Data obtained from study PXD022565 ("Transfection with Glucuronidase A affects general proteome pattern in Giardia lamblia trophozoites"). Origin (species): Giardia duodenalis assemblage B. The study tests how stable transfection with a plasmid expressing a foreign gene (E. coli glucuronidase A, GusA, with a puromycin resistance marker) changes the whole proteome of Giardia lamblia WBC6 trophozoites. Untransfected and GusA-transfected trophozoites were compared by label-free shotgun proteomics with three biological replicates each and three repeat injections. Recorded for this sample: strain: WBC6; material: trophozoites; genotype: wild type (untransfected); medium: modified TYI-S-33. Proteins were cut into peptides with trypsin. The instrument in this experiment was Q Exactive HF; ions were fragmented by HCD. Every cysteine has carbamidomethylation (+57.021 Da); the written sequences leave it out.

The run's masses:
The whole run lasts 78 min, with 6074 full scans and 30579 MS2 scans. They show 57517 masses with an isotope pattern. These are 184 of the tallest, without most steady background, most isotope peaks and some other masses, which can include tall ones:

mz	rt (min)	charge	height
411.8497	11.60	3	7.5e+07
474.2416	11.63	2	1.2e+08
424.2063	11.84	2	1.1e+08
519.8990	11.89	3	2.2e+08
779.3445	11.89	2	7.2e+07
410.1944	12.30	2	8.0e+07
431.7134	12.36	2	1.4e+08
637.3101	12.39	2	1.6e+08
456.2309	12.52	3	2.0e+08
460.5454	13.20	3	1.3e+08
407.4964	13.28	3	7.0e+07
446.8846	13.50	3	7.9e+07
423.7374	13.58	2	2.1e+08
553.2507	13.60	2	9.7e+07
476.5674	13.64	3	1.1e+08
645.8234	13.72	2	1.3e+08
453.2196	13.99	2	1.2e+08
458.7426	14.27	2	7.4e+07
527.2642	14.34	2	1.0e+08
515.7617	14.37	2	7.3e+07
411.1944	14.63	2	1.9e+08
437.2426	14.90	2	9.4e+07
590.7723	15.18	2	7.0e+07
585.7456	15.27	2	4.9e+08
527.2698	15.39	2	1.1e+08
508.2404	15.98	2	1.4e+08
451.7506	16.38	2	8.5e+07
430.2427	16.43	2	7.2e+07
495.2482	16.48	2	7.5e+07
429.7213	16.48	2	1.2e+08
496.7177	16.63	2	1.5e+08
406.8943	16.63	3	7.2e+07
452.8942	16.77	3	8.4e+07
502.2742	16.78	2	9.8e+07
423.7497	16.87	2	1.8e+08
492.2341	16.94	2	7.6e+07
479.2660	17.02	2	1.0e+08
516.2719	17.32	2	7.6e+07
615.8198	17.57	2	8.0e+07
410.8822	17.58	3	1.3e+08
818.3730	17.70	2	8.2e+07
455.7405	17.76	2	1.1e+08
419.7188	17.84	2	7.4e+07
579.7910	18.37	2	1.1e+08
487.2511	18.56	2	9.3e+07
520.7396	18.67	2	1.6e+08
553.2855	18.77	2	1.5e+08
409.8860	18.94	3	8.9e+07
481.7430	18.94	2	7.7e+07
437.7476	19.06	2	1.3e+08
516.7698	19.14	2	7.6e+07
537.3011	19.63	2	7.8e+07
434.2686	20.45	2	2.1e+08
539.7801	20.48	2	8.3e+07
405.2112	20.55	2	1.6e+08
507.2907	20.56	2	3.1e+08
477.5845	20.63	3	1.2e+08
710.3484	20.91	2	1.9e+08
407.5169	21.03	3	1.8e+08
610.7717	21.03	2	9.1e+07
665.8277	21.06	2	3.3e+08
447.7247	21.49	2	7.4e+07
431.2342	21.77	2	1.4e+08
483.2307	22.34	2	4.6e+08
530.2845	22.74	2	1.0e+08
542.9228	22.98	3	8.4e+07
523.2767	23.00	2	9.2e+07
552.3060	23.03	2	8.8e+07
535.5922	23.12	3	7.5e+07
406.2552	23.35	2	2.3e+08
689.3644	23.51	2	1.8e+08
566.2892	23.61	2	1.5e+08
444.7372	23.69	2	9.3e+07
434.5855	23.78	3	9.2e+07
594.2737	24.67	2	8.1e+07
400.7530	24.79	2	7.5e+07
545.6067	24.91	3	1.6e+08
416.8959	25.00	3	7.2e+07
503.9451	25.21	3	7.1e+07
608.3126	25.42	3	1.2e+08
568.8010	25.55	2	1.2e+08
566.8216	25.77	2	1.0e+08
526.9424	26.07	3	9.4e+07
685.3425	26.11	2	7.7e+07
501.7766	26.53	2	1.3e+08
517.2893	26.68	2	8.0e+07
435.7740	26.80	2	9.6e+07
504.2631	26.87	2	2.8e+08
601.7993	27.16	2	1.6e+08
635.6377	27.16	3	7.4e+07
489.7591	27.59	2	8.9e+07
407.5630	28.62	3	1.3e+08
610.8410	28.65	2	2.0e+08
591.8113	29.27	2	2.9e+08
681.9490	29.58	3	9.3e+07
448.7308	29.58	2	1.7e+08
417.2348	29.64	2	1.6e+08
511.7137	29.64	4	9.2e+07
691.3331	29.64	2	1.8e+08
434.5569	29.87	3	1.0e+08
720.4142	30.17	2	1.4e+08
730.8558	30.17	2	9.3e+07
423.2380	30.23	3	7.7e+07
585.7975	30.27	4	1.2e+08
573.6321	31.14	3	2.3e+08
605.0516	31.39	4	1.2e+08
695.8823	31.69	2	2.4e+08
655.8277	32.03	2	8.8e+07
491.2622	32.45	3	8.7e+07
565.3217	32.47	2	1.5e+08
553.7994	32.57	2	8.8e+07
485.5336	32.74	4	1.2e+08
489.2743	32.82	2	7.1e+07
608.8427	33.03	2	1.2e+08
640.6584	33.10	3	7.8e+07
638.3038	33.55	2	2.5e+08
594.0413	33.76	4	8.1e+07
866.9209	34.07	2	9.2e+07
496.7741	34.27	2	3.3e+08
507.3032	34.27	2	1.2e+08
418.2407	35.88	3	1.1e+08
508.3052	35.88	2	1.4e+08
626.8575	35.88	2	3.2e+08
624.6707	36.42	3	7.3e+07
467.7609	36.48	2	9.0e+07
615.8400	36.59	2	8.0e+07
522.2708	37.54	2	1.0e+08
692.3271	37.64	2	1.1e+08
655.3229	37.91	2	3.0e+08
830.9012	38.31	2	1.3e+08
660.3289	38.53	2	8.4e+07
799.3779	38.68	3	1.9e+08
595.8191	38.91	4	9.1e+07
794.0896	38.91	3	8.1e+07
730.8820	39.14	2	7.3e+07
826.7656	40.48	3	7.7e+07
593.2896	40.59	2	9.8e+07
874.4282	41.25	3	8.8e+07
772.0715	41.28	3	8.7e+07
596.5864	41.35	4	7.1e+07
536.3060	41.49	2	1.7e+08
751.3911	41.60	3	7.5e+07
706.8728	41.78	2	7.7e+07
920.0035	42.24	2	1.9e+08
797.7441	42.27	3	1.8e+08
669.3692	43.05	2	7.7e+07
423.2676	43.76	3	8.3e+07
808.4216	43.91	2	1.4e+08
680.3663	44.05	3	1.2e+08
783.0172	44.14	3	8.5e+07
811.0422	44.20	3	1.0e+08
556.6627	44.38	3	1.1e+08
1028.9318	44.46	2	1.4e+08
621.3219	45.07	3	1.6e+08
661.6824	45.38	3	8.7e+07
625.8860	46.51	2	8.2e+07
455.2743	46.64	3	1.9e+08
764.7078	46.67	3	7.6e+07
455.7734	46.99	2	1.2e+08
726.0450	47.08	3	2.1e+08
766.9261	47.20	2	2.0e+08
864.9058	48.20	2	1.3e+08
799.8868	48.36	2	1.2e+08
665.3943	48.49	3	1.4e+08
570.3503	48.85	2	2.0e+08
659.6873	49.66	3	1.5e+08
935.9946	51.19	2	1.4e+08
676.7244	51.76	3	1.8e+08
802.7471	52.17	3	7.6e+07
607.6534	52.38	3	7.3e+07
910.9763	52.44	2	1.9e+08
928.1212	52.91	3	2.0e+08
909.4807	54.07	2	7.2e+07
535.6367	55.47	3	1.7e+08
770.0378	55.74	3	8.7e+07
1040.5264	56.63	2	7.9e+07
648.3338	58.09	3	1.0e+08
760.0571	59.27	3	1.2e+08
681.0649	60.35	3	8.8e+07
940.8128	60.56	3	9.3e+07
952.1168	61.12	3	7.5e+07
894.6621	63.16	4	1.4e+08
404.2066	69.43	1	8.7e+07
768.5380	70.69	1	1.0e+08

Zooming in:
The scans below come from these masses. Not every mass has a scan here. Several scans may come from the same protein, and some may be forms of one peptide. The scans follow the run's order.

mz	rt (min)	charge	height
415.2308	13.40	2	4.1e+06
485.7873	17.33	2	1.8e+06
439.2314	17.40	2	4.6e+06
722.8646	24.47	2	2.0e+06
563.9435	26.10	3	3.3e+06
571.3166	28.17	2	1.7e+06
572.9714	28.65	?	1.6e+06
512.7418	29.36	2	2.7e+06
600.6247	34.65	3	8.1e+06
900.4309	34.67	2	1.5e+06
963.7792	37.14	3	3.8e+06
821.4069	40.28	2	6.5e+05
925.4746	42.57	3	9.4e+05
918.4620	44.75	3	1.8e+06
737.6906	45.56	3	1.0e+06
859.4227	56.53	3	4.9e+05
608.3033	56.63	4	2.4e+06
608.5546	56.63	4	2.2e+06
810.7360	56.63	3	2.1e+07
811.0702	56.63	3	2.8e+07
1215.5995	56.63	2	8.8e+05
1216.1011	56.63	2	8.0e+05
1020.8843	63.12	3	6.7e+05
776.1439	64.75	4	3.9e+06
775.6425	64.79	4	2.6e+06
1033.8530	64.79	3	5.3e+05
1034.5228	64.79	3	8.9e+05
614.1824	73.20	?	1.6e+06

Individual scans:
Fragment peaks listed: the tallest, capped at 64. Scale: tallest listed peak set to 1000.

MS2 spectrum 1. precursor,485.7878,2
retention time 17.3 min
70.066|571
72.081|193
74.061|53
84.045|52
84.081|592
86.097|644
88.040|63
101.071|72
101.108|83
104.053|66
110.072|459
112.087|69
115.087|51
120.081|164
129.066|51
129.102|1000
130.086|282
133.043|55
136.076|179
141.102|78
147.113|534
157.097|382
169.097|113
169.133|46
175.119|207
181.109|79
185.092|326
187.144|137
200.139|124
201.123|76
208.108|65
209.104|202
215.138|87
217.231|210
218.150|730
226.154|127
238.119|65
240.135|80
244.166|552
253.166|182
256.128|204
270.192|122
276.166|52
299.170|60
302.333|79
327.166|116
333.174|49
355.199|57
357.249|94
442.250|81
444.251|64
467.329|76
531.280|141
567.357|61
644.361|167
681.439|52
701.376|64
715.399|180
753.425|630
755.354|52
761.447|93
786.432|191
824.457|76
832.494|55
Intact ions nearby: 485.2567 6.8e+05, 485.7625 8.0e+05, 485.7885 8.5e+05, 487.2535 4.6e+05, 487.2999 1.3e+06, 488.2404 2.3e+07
Interpretation: LRPSLADAK
Reliability: almost certain, 99%
Matched peaks: 70.066 = imm(P); 84.081 = imm(K-NH3); 86.097 = imm(L/I); 88.040 = imm(D); 101.108 = imm(K); 112.087 = imm(R-NH3); 129.102 = y1-H2O; 130.086 = y1-NH3; 147.113 = y1; 200.139 = y2-H2O; 201.123 = y2-NH3; 218.150 = y2; 253.166 = b2-NH3; 270.192 = b2; 333.174 = y3; 567.357 = b5; 701.376 = y7; 753.425 = b7; 824.457 = b8
Further peaks fit a co-eluting peptide: SPAALSAEPK (2+, m/z 485.76): 185.092 = b2; 244.166 = y2; 256.128 = b3; 327.166 = b4; 644.361 = y6; 715.399 = y7; 786.432 = y8

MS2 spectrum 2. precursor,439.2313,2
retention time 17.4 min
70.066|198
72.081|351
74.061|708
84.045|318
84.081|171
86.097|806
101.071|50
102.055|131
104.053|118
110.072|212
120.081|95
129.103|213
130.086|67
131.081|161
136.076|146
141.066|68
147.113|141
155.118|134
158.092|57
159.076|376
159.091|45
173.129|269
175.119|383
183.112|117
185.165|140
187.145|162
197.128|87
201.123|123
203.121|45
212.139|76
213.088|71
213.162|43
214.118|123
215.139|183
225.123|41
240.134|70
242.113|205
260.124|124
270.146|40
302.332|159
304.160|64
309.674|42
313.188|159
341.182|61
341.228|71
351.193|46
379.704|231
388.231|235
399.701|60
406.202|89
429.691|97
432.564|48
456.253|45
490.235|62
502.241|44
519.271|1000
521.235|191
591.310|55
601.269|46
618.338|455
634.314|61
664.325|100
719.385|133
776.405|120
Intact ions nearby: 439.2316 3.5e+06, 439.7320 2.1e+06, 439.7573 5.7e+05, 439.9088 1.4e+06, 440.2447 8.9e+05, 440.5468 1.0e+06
Interpretation: TGTVMNVR
Reliability: almost certain, 99%
Matched peaks: 72.081 = imm(V); 74.061 = a1; 104.053 = imm(M); 131.081 = a2; 141.066 = b2-H2O; 158.092 = y1-NH3; 159.076 = b2; 173.129 = int(TV-CO); 175.119 = y1; 183.112 = int(TV-H2O); 201.123 = int(TV); 214.118 = int(NV); 242.113 = b3-H2O; 260.124 = b3; 309.674 = y5++; 341.182 = b4-H2O; 351.193 = y6-H2O++; 379.704 = y7-H2O++; 388.231 = y3; 490.235 = b5; 502.241 = y4-NH3; 519.271 = y4; 618.338 = y5; 719.385 = y6; 776.405 = y7

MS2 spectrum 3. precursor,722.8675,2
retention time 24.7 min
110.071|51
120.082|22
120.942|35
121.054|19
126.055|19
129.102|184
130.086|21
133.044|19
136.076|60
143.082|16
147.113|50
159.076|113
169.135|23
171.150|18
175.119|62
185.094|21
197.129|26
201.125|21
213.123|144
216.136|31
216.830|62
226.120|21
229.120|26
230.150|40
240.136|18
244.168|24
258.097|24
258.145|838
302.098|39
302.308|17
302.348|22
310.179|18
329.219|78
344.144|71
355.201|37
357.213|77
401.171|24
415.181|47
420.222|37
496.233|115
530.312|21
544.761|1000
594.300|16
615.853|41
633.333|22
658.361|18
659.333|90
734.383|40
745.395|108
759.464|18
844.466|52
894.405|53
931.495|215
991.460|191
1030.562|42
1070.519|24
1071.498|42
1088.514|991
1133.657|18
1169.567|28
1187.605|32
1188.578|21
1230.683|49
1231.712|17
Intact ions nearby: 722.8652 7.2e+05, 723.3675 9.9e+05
Interpretation: TGVVPPCTNVTSGR
Reliability: almost certain, 99%
From: Uncharacterized protein (QR46_3472, A0A132NQZ1)
Matched peaks: 133.044 = imm(C(cam)); 159.076 = b2; 169.135 = int(VP-CO); 175.119 = y1; 197.129 = int(VP); 201.125 = int(VT); 230.150 = a3; 240.136 = b3-H2O; 258.145 = b3; 329.219 = a4; 357.213 = b4; 420.222 = y4; 496.233 = y9++; 544.761 = y10++; 594.300 = y11++; 633.333 = y6; 734.383 = y7; 894.405 = y8; 991.460 = y9; 1070.519 = y10-H2O; 1071.498 = y10-NH3; 1088.514 = y10; 1169.567 = y11-H2O

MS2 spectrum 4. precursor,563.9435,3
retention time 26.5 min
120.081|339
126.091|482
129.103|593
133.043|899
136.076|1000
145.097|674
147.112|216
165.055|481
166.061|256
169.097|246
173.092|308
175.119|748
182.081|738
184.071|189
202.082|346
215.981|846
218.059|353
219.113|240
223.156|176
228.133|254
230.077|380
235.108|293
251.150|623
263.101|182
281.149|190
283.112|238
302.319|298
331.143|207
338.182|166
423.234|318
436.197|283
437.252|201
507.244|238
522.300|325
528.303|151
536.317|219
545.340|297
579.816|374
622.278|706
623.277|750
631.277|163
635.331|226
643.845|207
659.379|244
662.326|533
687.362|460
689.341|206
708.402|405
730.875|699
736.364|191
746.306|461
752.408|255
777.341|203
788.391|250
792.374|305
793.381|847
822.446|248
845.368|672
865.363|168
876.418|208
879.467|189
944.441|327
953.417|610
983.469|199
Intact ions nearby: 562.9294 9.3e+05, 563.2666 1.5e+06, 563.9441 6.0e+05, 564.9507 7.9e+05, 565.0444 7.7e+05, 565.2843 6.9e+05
Interpretation: NDSSQDTAALNELRR
Reliability: almost certain, 99%
Matched peaks: 175.119 = y1; 202.082 = a2; 230.077 = b2; 522.300 = y9++; 579.816 = y10++; 635.331 = y11-NH3++; 643.845 = y11++; 687.362 = y12++; 730.875 = y13++; 788.391 = y14++

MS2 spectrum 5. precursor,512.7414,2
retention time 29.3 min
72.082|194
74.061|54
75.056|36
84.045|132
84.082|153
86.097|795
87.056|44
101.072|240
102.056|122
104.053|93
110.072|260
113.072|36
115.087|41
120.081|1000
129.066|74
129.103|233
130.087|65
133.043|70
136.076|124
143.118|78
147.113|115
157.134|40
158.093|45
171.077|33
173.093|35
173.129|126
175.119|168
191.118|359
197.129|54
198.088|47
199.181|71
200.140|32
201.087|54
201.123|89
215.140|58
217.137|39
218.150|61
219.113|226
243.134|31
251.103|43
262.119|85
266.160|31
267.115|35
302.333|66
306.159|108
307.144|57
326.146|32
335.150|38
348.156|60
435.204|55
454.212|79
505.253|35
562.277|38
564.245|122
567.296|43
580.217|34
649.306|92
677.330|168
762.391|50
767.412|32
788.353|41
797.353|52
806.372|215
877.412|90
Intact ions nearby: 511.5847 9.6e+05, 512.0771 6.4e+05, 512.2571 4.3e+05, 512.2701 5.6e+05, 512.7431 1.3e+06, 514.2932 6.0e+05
Interpretation: FAELEEMR
Reliability: almost certain, 99%
Matched peaks: 84.045 = imm(E-H2O); 86.097 = imm(L/I); 102.056 = imm(E); 104.053 = imm(M); 120.081 = imm(F); 158.093 = y1-NH3; 173.093 = int(AE-CO); 175.119 = y1; 191.118 = a2; 201.087 = int(AE); 215.140 = int(EL-CO); 219.113 = b2; 243.134 = int(EL); 306.159 = y2; 348.156 = b3; 435.204 = y3; 564.245 = y4; 677.330 = y5; 806.372 = y6; 877.412 = y7

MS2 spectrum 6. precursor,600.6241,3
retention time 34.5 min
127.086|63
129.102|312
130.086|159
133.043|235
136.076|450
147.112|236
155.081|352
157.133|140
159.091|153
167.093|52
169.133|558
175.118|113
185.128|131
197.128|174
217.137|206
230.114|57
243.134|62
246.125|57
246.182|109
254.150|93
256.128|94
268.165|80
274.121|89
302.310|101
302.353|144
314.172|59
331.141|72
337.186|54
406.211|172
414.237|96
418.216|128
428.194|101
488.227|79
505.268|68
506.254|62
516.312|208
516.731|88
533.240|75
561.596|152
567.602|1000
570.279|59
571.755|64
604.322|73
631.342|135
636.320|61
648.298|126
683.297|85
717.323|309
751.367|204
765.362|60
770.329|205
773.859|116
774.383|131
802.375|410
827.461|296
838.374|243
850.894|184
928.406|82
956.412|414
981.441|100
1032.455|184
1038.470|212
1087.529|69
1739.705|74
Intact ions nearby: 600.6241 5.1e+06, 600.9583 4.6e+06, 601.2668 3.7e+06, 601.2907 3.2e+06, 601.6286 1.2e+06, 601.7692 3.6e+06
Interpretation: VPGICLQGHSDMVCVK
Reliability: almost certain, 99%
Matched peaks: 129.102 = y1-H2O; 130.086 = y1-NH3; 133.043 = imm(C(cam)); 147.112 = y1; 169.133 = a2; 197.128 = b2; 246.182 = y2; 254.150 = b3; 268.165 = int(PGI); 331.141 = int(GIC); 406.211 = y3; 428.194 = int(PGIC); 488.227 = y8++; 516.731 = y9++; 567.602 = y15+++; 571.755 = y10-H2O++; 636.320 = y5; 648.298 = b12++; 717.323 = y12++; 751.367 = b7-NH3; 765.362 = y13-NH3++; 773.859 = y13++; 802.375 = y14++; 838.374 = y7; 850.894 = y15++; 1032.455 = y9

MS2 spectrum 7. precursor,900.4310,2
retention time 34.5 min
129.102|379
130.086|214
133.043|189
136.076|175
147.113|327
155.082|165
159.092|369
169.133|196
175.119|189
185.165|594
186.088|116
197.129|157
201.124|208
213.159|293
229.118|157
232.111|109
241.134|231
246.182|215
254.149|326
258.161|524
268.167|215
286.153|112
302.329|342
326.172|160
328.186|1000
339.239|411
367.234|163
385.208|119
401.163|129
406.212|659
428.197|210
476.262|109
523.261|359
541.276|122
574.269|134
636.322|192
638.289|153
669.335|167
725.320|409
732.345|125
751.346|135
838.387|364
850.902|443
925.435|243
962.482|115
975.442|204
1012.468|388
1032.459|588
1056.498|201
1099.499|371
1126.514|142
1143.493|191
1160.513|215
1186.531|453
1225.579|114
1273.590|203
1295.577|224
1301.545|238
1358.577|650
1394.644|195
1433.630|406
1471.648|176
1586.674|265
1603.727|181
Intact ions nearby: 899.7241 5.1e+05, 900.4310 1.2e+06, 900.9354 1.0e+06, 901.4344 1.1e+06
Same neutral mass as scan 6, in a different charge state and at about the same time. The peaks in common include that scan's b3, y1, y2, y3, y5, y7, y9 and y15++.
Interpretation: VPGICLQGHSDMVCVK
Reliability: almost certain, 99%
Matched peaks: 129.102 = y1-H2O; 130.086 = y1-NH3; 133.043 = imm(C(cam)); 147.113 = y1; 169.133 = a2; 197.129 = b2; 246.182 = y2; 254.149 = b3; 268.167 = int(PGI); 339.239 = a4; 367.234 = b4; 406.212 = y3; 428.197 = int(PGIC); 541.276 = int(PGICL); 574.269 = b11-NH3++; 636.322 = y5; 669.335 = int(PGICLQ); 751.346 = y6; 838.387 = y7; 850.902 = y15++; 962.482 = b9; 975.442 = y8; 1032.459 = y9; 1143.493 = y10-NH3; 1160.513 = y10; 1273.590 = y11; 1295.577 = b12; 1394.644 = b13; 1433.630 = y12; 1603.727 = y14

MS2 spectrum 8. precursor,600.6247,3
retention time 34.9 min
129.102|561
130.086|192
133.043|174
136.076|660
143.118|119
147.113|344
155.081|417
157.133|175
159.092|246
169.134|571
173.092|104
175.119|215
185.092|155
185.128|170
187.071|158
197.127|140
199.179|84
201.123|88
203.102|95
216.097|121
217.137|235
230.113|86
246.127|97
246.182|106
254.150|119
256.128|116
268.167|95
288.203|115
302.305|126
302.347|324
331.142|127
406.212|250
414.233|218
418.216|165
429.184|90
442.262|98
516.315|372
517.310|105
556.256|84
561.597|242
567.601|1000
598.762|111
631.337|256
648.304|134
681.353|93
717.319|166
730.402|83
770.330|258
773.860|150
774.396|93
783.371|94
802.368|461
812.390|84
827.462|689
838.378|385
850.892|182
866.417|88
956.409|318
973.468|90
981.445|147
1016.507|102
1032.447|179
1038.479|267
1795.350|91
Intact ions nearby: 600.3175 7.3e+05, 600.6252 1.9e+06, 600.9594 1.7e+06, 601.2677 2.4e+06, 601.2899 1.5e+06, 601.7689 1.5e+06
Same precursor as scan 6 and at about the same time. Shared peaks include scan 6's y3, y7, y9, y12++, y13++, y14++, y15++ and y15+++.
Interpretation: VPGICLQGHSDMVCVK
Reliability: almost certain, 99%
Matched peaks: 129.102 = y1-H2O; 130.086 = y1-NH3; 133.043 = imm(C(cam)); 147.113 = y1; 169.134 = a2; 197.127 = b2; 246.182 = y2; 254.150 = b3; 268.167 = int(PGI); 331.142 = int(GIC); 406.212 = y3; 567.601 = y15+++; 648.304 = b12++; 717.319 = y12++; 773.860 = y13++; 802.368 = y14++; 838.378 = y7; 850.892 = y15++; 1032.447 = y9

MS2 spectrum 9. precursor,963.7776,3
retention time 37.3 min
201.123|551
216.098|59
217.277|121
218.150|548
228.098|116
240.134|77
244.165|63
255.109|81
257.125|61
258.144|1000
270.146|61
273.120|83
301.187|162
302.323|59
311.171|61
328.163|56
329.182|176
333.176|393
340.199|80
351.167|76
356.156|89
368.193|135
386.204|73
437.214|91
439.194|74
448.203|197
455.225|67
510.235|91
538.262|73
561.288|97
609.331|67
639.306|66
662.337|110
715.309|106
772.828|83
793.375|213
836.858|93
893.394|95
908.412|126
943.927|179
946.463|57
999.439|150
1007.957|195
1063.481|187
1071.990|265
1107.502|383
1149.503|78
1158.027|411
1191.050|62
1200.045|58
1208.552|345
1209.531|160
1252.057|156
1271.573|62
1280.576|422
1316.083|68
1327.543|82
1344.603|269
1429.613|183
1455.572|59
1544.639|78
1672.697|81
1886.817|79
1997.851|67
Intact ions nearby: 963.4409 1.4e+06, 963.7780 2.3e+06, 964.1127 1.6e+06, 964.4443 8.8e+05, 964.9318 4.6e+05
Interpretation: SLGAGSTTAQQTLQDSYRDDMTLDDAK at M+1
Reliability: almost certain, 99%
Matched peaks: 201.123 = b2; 216.098 = int(AGS); 218.150 = y2; 240.134 = b3-H2O; 257.125 = int(QQ); 258.144 = b3; 273.120 = int(GAGS); 301.187 = a4; 311.171 = b4-H2O; 328.163 = int(AQQ); 329.182 = b4; 333.176 = y3; 368.193 = b5-H2O; 386.204 = b5; 448.203 = y4; 455.225 = b6-H2O; 561.288 = y5; 662.337 = y6; 715.309 = y12++; 772.828 = y13++; 793.375 = y7; 836.858 = y14++; 893.394 = y15++; 908.412 = y8; 943.927 = y16++; 999.439 = y17-NH3++; 1007.957 = y17++; 1063.481 = y18-NH3++; 1071.990 = y18++; 1107.502 = y19++; 1149.503 = y20-NH3++; 1158.027 = y20++; 1200.045 = y21-NH3++; 1208.552 = y21++; 1252.057 = y22++; 1271.573 = y23-H2O++; 1280.576 = y23++; 1316.083 = y24++; 1344.603 = y25++; 1429.613 = y12; 1544.639 = y13; 1672.697 = y14; 1886.817 = y16; 1997.851 = y17-NH3

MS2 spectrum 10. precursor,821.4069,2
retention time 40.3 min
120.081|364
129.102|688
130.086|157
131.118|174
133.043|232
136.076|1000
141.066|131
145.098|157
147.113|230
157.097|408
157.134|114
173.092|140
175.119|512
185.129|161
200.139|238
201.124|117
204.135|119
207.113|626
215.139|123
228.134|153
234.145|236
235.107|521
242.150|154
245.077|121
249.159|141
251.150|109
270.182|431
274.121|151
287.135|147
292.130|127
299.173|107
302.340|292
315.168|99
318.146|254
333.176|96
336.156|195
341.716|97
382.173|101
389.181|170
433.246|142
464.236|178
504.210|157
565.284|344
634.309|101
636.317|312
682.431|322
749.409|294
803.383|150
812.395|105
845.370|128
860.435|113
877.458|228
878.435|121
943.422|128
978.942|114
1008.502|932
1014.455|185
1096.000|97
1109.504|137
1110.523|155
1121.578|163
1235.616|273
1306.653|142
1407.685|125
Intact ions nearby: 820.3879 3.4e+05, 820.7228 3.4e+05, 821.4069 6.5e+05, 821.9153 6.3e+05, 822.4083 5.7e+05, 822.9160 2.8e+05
Interpretation: AYTANIMQLATTESK
Reliability: highly likely, 90%
Matched peaks: 129.102 = y1-H2O; 130.086 = y1-NH3; 136.076 = imm(Y); 145.098 = int(TA-CO); 147.113 = y1; 157.134 = int(LA-CO); 173.092 = int(TA); 185.129 = int(LA); 200.139 = int(NI-CO); 207.113 = a2; 228.134 = int(NI); 234.145 = y2; 235.107 = b2; 242.150 = int(QL); 287.135 = int(TAN); 299.173 = int(ANI); 318.146 = b3-H2O; 336.156 = b3; 389.181 = b4-H2O; 464.236 = y4; 504.210 = b5-NH3; 565.284 = y5; 634.309 = b6; 636.317 = y6; 749.409 = y7; 812.395 = precursor-H2O++; 860.435 = y8-NH3; 877.458 = y8; 1008.502 = y9; 1121.578 = y10; 1235.616 = y11; 1306.653 = y12

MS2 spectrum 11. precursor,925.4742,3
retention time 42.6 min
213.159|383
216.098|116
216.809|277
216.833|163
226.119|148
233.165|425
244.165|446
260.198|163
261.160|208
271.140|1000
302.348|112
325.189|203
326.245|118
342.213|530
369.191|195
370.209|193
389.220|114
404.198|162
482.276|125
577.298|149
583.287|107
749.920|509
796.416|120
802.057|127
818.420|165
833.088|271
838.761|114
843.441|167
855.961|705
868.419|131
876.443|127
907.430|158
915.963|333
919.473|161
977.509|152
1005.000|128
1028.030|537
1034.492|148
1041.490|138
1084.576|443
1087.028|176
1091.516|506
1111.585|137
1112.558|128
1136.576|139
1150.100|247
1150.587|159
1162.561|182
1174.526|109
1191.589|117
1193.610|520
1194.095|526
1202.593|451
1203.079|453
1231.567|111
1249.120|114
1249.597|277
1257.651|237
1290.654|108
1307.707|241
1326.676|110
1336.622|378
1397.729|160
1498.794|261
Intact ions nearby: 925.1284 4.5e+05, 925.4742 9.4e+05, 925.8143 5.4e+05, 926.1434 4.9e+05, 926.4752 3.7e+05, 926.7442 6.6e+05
Interpretation: FLQSMITQDPDKRPSASELLLCPK
Reliability: highly likely, 90%
Matched peaks: 233.165 = a2; 244.165 = y2; 261.160 = b2; 389.220 = b3; 404.198 = y3; 749.920 = y13++; 838.761 = y22+++; 855.961 = y15++; 919.473 = precursor-H2O+++; 977.509 = y17++; 1028.030 = y18++; 1084.576 = y19++; 1150.100 = y20++; 1193.610 = y21++; 1249.120 = y22-NH3++; 1257.651 = y22++

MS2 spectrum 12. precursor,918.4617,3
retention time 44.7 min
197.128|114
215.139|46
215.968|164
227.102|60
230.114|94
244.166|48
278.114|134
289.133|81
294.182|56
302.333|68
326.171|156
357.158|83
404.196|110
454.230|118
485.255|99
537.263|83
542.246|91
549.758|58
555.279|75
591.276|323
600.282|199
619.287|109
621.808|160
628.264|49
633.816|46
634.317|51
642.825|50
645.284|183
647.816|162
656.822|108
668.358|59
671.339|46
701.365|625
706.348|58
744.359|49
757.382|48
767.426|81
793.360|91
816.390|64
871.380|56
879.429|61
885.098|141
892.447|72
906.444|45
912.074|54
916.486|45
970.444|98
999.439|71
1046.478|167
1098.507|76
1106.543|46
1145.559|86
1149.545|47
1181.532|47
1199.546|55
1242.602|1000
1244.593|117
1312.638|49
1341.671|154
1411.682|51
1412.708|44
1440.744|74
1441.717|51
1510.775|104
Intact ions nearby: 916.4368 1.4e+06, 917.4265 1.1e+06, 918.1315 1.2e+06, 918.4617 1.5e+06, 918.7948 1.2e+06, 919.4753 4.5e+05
Interpretation: CKPCVPEVQTLVVPVETDPSLCPK at M+1
Reliability: highly likely, 90%
Matched peaks: 197.128 = int(VP); 215.139 = int(TL); 227.102 = int(PE); 230.114 = int(QT); 244.166 = y2; 289.133 = b2; 326.171 = int(VPE); 357.158 = int(PCV); 404.196 = y3; 454.230 = int(PEVQ); 485.255 = int(KPCV); 542.246 = int(PVETD); 549.758 = b9++; 555.279 = int(PEVQT); 591.276 = b10-H2O++; 600.282 = b10++; 621.808 = y11++; 628.264 = b5-NH3; 645.284 = b5; 647.816 = b11-H2O++; 656.822 = b11++; 668.358 = int(PEVQTL); 671.339 = y12++; 701.365 = y6; 816.390 = y7; 871.380 = b7; 970.444 = b8; 1046.478 = y9; 1098.507 = b9; 1145.559 = y10; 1181.532 = b10-H2O; 1199.546 = b10; 1242.602 = y11; 1312.638 = b11; 1341.671 = y12; 1440.744 = y13; 1510.775 = b13

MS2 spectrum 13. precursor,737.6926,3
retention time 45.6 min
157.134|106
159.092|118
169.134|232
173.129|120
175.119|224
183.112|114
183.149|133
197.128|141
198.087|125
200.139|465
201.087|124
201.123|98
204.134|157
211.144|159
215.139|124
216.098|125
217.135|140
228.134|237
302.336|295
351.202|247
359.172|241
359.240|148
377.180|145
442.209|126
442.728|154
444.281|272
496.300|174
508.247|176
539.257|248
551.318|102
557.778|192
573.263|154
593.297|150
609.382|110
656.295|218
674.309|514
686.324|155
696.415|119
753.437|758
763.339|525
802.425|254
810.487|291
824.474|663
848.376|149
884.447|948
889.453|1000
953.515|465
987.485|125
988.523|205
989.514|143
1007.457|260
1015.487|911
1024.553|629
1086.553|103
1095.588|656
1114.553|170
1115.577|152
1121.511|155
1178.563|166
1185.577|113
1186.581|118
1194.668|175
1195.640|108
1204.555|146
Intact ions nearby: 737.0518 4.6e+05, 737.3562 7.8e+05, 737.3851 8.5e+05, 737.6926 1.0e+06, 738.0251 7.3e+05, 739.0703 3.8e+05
Interpretation: KWDFDAPFNTVSGGSHIFGK at M+1
Reliability: highly likely, 90%
Matched peaks: 159.092 = imm(W); 204.134 = y2; 351.202 = y3; 359.172 = int(PFN); 593.297 = y12-H2O++; 763.339 = b6; 802.425 = y8; 889.453 = y9; 988.523 = y10; 1007.457 = b8; 1121.511 = b9; 1186.581 = y12-NH3; 1204.555 = b10-H2O

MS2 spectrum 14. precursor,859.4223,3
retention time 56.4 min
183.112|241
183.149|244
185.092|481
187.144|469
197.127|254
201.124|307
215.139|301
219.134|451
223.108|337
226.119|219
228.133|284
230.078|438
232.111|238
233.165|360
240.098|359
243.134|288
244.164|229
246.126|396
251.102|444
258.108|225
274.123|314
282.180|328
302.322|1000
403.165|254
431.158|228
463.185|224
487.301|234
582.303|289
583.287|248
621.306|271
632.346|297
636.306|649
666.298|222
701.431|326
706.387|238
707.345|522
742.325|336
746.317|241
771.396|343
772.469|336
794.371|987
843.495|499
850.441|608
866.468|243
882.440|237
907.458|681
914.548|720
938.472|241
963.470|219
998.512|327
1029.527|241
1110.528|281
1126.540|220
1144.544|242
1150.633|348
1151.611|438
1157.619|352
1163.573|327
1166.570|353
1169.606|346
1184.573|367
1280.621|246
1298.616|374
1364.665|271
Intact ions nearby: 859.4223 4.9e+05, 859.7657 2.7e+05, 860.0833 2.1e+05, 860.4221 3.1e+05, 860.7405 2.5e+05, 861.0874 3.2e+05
Interpretation: QQPGSQGALATGSIEMLISAGQFER
Reliability: highly likely, 90%
Matched peaks: 226.119 = y3++; 240.098 = b2-NH3; 636.306 = y5; 707.345 = y6; 794.371 = y7; 907.458 = y8; 938.472 = b10; 1280.621 = y11

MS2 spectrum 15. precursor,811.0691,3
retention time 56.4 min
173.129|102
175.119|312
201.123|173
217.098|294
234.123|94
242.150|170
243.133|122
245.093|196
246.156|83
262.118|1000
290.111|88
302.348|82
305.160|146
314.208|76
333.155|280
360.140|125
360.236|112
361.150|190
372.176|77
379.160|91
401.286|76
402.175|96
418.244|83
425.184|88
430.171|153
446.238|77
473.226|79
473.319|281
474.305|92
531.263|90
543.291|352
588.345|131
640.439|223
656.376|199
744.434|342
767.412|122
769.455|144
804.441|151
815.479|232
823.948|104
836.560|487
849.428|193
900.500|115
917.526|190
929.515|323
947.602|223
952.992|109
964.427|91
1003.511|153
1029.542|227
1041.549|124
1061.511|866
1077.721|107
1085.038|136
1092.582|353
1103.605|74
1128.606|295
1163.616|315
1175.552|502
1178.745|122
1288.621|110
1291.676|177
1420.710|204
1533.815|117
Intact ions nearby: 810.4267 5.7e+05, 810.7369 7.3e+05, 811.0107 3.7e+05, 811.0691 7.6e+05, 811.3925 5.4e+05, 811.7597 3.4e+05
Interpretation: FNYTEELLEQAYNAGVDLGKR at M+1
Reliability: almost certain, 99%
Matched peaks: 175.119 = y1; 234.123 = a2; 245.093 = b2-NH3; 262.118 = b2; 360.140 = int(TEE); 360.236 = y3; 361.150 = int(NYT-H2O); 372.176 = int(EEL); 379.160 = int(NYT); 425.184 = b3; 473.226 = int(TEEL); 473.319 = y4; 588.345 = y5; 744.434 = y7; 767.412 = y14++; 815.479 = y8; 823.948 = y15++; 929.515 = y9; 952.992 = y17++; 1003.511 = y18++; 1085.038 = y19++; 1092.582 = y10; 1163.616 = y11; 1291.676 = y12; 1420.710 = y13; 1533.815 = y14

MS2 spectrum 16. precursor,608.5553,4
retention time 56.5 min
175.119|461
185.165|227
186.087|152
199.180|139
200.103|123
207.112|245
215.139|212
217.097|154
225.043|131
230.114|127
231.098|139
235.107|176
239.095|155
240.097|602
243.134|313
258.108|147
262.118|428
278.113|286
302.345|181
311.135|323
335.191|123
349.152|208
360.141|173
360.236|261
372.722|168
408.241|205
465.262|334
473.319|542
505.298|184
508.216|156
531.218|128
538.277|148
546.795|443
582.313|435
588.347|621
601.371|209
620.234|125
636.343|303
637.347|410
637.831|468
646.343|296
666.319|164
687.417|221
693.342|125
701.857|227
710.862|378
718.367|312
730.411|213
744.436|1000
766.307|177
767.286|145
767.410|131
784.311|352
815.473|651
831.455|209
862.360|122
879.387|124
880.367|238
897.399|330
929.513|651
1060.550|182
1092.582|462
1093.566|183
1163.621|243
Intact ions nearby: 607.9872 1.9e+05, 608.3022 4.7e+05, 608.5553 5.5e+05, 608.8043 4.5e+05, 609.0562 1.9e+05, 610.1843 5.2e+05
Interpretation: FNYTEELLEQAYNAGVDLGKR at M+1
Reliability: almost certain, 99%
Matched peaks: 175.119 = y1; 186.087 = int(NA); 200.103 = int(QA); 207.112 = int(AY-CO); 215.139 = int(EL-CO); 230.114 = int(EQ-CO); 231.098 = int(TE); 235.107 = int(AY); 240.097 = int(EQ-H2O); 243.134 = int(EL); 258.108 = int(EQ); 262.118 = b2; 278.113 = int(NY); 349.152 = int(AYN); 360.141 = int(TEE); 360.236 = y3; 372.722 = y7++; 408.241 = y8++; 465.262 = y9++; 473.319 = y4; 508.216 = b4-H2O; 538.277 = y10-NH3++; 546.795 = y10++; 582.313 = y11++; 588.347 = y5; 637.831 = y12-NH3++; 646.343 = y12++; 687.417 = y6; 701.857 = y13-H2O++; 710.862 = y13++; 744.436 = y7; 766.307 = b6-H2O; 767.286 = b6-NH3; 767.410 = y14++; 784.311 = b6; 815.473 = y8; 879.387 = b7-H2O; 880.367 = b7-NH3; 897.399 = b7; 929.513 = y9; 1092.582 = y10; 1163.621 = y11

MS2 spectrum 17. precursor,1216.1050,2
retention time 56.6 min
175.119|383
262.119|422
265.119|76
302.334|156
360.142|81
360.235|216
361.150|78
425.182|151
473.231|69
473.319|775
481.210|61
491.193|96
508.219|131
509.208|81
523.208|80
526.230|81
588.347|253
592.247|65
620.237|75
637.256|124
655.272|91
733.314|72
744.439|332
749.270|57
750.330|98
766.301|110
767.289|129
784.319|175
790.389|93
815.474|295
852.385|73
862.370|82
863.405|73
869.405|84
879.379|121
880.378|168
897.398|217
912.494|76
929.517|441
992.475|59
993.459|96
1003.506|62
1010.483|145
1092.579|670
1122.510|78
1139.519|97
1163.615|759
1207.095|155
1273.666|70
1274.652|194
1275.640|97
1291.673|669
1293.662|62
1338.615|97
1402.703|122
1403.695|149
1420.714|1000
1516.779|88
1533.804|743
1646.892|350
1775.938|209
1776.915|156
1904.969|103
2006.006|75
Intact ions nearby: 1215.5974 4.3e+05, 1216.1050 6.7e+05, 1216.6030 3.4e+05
Interpretation: FNYTEELLEQAYNAGVDLGKR at M+1
Reliability: almost certain, 99%
Matched peaks: 175.119 = y1; 262.119 = b2; 265.119 = int(YT); 360.142 = int(TEE); 360.235 = y3; 425.182 = b3; 473.319 = y4; 508.219 = b4-H2O; 509.208 = b4-NH3; 526.230 = b4; 588.347 = y5; 637.256 = b5-H2O; 655.272 = b5; 744.439 = y7; 766.301 = b6-H2O; 767.289 = b6-NH3; 784.319 = b6; 815.474 = y8; 869.405 = a7; 880.378 = b7-NH3; 897.398 = b7; 912.494 = y9-NH3; 929.517 = y9; 992.475 = b8-H2O; 993.459 = b8-NH3; 1003.506 = y18++; 1010.483 = b8; 1092.579 = y10; 1139.519 = b9; 1163.615 = y11; 1207.095 = precursor-NH3++; 1273.666 = y12-H2O; 1274.652 = y12-NH3; 1291.673 = y12; 1338.615 = b11; 1402.703 = y13-H2O; 1403.695 = y13-NH3; 1420.714 = y13; 1516.779 = y14-NH3; 1533.804 = y14; 1646.892 = y15; 1775.938 = y16; 1904.969 = y17; 2006.006 = y18

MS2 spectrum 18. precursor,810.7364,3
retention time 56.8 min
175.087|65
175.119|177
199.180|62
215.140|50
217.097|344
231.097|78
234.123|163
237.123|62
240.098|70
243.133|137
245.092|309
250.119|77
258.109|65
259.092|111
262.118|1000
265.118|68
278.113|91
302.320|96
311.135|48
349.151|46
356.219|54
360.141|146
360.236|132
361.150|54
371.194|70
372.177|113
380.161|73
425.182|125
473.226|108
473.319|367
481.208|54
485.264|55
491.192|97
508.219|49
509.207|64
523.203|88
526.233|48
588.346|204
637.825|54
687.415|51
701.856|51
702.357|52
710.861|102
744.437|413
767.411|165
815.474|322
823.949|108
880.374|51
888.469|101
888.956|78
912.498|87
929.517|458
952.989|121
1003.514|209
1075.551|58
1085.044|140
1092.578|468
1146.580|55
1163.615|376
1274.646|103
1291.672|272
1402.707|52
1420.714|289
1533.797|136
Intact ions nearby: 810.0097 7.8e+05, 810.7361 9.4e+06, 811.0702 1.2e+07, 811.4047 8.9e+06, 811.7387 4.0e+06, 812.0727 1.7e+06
Interpretation: FNYTEELLEQAYNAGVDLGKR
Reliability: almost certain, 99%
Matched peaks: 175.119 = y1; 215.140 = int(EL-CO); 231.097 = int(TE); 234.123 = a2; 237.123 = int(YT-CO); 240.098 = int(EQ-H2O); 243.133 = int(EL); 245.092 = b2-NH3; 250.119 = int(NY-CO); 258.109 = int(EQ); 259.092 = int(EE); 262.118 = b2; 265.118 = int(YT); 278.113 = int(NY); 349.151 = int(AYN); 356.219 = int(ELL); 360.141 = int(TEE); 360.236 = y3; 371.194 = int(LEQ); 372.177 = int(EEL); 425.182 = b3; 473.226 = int(TEEL); 473.319 = y4; 485.264 = int(EELL); 508.219 = b4-H2O; 509.207 = b4-NH3; 523.203 = int(YTEE); 526.233 = b4; 588.346 = y5; 637.825 = y12-NH3++; 687.415 = y6; 701.856 = y13-H2O++; 702.357 = y13-H2O++ 13C; 710.861 = y13++; 744.437 = y7; 767.411 = y14++; 815.474 = y8; 823.949 = y15++; 880.374 = b7-NH3; 888.469 = y16++; 912.498 = y9-NH3; 929.517 = y9; 952.989 = y17++; 1003.514 = y18++; 1075.551 = y10-NH3; 1085.044 = y19++; 1092.578 = y10; 1146.580 = y11-NH3; 1163.615 = y11; 1274.646 = y12-NH3; 1291.672 = y12; 1402.707 = y13-H2O; 1420.714 = y13; 1533.797 = y14

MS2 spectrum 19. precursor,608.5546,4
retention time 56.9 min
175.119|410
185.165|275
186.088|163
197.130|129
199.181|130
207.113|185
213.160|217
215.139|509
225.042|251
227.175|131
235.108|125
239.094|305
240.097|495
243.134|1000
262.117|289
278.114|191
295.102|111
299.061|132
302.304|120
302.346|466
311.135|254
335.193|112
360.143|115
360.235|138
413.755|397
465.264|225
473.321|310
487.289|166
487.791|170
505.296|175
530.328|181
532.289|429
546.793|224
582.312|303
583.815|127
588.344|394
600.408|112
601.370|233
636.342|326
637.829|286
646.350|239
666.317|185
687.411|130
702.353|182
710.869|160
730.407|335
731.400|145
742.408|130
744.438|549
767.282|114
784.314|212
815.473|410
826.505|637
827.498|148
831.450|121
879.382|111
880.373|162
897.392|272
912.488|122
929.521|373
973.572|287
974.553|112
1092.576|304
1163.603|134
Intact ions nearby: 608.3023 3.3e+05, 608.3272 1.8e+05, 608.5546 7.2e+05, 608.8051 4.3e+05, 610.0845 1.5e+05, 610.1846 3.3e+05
Interpretation: FNYTEELLEQAYNAGVDLGKR at M+1
Reliability: almost certain, 99%
Matched peaks: 175.119 = y1; 262.117 = b2; 360.143 = int(TEE); 360.235 = y3; 465.264 = y9++; 473.321 = y4; 546.793 = y10++; 582.312 = y11++; 588.344 = y5; 637.829 = y12-NH3++; 646.350 = y12++; 687.411 = y6; 702.353 = y13-NH3++; 710.869 = y13++; 744.438 = y7; 767.282 = b6-NH3; 784.314 = b6; 815.473 = y8; 879.382 = b7-H2O; 880.373 = b7-NH3; 897.392 = b7; 912.488 = y9-NH3; 929.521 = y9; 1092.576 = y10; 1163.603 = y11

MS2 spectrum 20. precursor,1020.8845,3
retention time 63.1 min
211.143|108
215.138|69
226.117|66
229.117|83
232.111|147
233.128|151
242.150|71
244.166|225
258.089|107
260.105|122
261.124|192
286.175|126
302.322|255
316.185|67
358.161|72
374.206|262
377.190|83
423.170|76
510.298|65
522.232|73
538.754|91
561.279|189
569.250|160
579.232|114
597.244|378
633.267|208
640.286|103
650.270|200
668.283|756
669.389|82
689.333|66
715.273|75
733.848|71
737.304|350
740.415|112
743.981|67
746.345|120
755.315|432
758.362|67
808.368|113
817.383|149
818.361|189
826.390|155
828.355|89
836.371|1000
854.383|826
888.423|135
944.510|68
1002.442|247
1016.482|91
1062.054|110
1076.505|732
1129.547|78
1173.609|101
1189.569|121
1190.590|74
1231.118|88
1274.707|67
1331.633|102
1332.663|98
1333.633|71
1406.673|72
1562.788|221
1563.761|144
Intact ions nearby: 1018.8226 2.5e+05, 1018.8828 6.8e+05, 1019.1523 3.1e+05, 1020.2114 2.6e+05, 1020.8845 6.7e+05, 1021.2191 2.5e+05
Interpretation: TALIQAAAFGQTPILPYLIPSEAGICTNK at M+2
Reliability: highly likely, 90%
Matched peaks: 286.175 = b3; 510.298 = b5-NH3; 522.232 = y4; 538.754 = y10++; 669.389 = b7; 740.415 = b8; 746.345 = y7-NH3; 944.510 = b10; 1076.505 = y10; 1173.609 = b12; 1189.569 = y11; 1231.118 = y23++; 1562.788 = y14

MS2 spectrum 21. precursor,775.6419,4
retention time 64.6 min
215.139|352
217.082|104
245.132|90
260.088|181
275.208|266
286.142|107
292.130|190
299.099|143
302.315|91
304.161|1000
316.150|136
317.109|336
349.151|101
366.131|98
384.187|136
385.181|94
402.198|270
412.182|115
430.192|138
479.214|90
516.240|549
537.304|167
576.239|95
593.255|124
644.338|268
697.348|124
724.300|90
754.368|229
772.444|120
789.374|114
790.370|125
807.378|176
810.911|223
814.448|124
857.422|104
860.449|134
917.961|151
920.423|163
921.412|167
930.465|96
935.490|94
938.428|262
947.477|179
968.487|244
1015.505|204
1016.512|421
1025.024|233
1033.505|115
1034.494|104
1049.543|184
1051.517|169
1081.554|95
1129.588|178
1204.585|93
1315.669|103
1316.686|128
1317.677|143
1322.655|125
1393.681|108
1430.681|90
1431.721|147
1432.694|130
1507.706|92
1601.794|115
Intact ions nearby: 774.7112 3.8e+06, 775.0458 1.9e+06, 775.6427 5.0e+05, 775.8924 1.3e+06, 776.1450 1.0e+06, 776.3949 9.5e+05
Interpretation: TLNSDYLMILTDVLNACINYKKPDER
Reliability: almost certain, 99%
Matched peaks: 215.139 = b2; 217.082 = int(TD); 245.132 = int(LM); 299.099 = int(NSD-H2O); 304.161 = y2; 316.150 = int(TDV); 317.109 = int(NSD); 366.131 = int(SDY); 430.192 = int(LNSD); 479.214 = int(SDYL); 516.240 = y4; 644.338 = y5; 697.348 = y11++; 754.368 = y12++; 772.444 = y6; 789.374 = b7-H2O; 790.370 = b7-NH3; 807.378 = b7; 810.911 = y13++; 860.449 = y14++; 917.961 = y15++; 920.423 = b8-H2O; 921.412 = b8-NH3; 935.490 = y7; 938.428 = b8; 968.487 = y16++; 1016.512 = y17-NH3++; 1025.024 = y17++; 1033.505 = b9-H2O; 1034.494 = b9-NH3; 1049.543 = y8; 1051.517 = b9; 1081.554 = y18++; 1322.655 = y10; 1393.681 = y11; 1507.706 = y12

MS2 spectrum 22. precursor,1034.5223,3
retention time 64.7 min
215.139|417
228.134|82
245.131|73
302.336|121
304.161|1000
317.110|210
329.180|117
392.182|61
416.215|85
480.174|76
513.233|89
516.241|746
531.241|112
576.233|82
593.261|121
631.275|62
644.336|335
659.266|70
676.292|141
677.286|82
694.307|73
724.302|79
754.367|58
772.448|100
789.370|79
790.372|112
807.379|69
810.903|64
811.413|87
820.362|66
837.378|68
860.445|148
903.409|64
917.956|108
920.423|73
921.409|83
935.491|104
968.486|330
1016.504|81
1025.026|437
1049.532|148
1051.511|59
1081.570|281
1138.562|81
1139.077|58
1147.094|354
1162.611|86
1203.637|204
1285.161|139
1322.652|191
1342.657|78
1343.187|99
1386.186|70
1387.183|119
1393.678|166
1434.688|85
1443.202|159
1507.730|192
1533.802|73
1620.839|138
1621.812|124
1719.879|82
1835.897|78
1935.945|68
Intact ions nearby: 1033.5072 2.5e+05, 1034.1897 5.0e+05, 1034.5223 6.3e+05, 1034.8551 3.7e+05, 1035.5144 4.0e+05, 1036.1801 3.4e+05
Interpretation: TLNSDYLMILTDVLNACINYKKPDER at M+2
Reliability: almost certain, 99%
Matched peaks: 215.139 = b2; 228.134 = int(LN); 245.131 = int(LM); 304.161 = y2; 317.110 = int(NSD); 329.180 = b3; 392.182 = int(DYL); 416.215 = b4; 480.174 = int(NSDY); 513.233 = b5-H2O; 516.241 = y4; 531.241 = b5; 644.336 = y5; 676.292 = b6-H2O; 677.286 = b6-NH3; 694.307 = b6; 754.367 = y12++; 789.370 = b7-H2O; 790.372 = b7-NH3; 807.379 = b7; 810.903 = y13++; 860.445 = y14++; 917.956 = y15++; 920.423 = b8-H2O; 921.409 = b8-NH3; 935.491 = y7; 968.486 = y16++; 1016.504 = y17-NH3++; 1025.026 = y17++; 1049.532 = y8; 1051.511 = b9; 1081.570 = y18++; 1138.562 = y19-NH3++; 1147.094 = y19++; 1162.611 = y9; 1203.637 = y20++; 1285.161 = y21++; 1322.652 = y10; 1342.657 = y22++; 1386.186 = y23++; 1393.678 = y11; 1434.688 = y24-NH3++; 1443.202 = y24++; 1507.730 = y12; 1620.839 = y13; 1719.879 = y14; 1935.945 = y16

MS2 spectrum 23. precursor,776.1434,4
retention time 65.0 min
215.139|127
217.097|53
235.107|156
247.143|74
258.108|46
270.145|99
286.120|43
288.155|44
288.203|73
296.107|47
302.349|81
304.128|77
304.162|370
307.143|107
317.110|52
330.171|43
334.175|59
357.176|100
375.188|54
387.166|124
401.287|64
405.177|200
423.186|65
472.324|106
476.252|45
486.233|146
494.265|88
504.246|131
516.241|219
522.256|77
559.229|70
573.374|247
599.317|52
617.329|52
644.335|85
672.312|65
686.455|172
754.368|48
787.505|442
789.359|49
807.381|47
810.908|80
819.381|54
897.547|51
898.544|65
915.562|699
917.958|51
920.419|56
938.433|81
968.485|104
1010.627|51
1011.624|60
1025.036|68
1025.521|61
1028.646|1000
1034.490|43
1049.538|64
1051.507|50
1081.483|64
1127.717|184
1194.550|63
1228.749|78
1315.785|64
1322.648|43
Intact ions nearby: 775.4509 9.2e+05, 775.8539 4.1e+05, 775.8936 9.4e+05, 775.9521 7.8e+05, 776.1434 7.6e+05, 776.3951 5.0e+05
Interpretation: TLNSDYLMILTDVLNACINYKKPDER at M+2
Reliability: almost certain, 99%
Matched peaks: 215.139 = b2; 304.162 = y2; 317.110 = int(NSD); 516.241 = y4; 644.335 = y5; 754.368 = y12++; 807.381 = b7; 810.908 = y13++; 917.958 = y15++; 920.419 = b8-H2O; 938.433 = b8; 968.485 = y16++; 1025.036 = y17++; 1034.490 = b9-NH3; 1049.538 = y8; 1051.507 = b9; 1322.648 = y10

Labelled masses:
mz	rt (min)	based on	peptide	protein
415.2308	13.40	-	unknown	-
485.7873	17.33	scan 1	LRPSLADAK	-
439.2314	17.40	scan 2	TGTVMNVR	-
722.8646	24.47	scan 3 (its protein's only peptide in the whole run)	TGVVPPCTNVTSGR	Uncharacterized protein (A0A132NQZ1) (rests on one peptide)
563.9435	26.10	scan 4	NDSSQDTAALNELRR	-
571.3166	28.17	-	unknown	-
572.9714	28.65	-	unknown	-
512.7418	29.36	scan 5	FAELEEMR	-
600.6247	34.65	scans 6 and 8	VPGICLQGHSDMVCVK	-
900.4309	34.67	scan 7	VPGICLQGHSDMVCVK	-
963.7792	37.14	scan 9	SLGAGSTTAQQTLQDSYRDDMTLDDAK at M+1	-
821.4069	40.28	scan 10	AYTANIMQLATTESK	-
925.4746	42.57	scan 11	FLQSMITQDPDKRPSASELLLCPK	-
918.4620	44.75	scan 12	CKPCVPEVQTLVVPVETDPSLCPK at M+1	-
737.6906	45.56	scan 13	KWDFDAPFNTVSGGSHIFGK at M+1	-
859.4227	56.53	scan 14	QQPGSQGALATGSIEMLISAGQFER	-
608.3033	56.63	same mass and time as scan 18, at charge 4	FNYTEELLEQAYNAGVDLGKR	-
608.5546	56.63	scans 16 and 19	FNYTEELLEQAYNAGVDLGKR at M+1	-
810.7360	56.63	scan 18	FNYTEELLEQAYNAGVDLGKR	-
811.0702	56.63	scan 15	FNYTEELLEQAYNAGVDLGKR at M+1	-
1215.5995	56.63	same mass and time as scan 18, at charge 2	FNYTEELLEQAYNAGVDLGKR	-
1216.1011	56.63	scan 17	FNYTEELLEQAYNAGVDLGKR at M+1	-
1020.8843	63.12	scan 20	TALIQAAAFGQTPILPYLIPSEAGICTNK at M+2	-
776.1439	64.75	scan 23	TLNSDYLMILTDVLNACINYKKPDER at M+2	-
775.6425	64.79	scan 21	TLNSDYLMILTDVLNACINYKKPDER	-
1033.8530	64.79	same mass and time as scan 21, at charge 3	TLNSDYLMILTDVLNACINYKKPDER	-
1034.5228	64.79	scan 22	TLNSDYLMILTDVLNACINYKKPDER at M+2	-
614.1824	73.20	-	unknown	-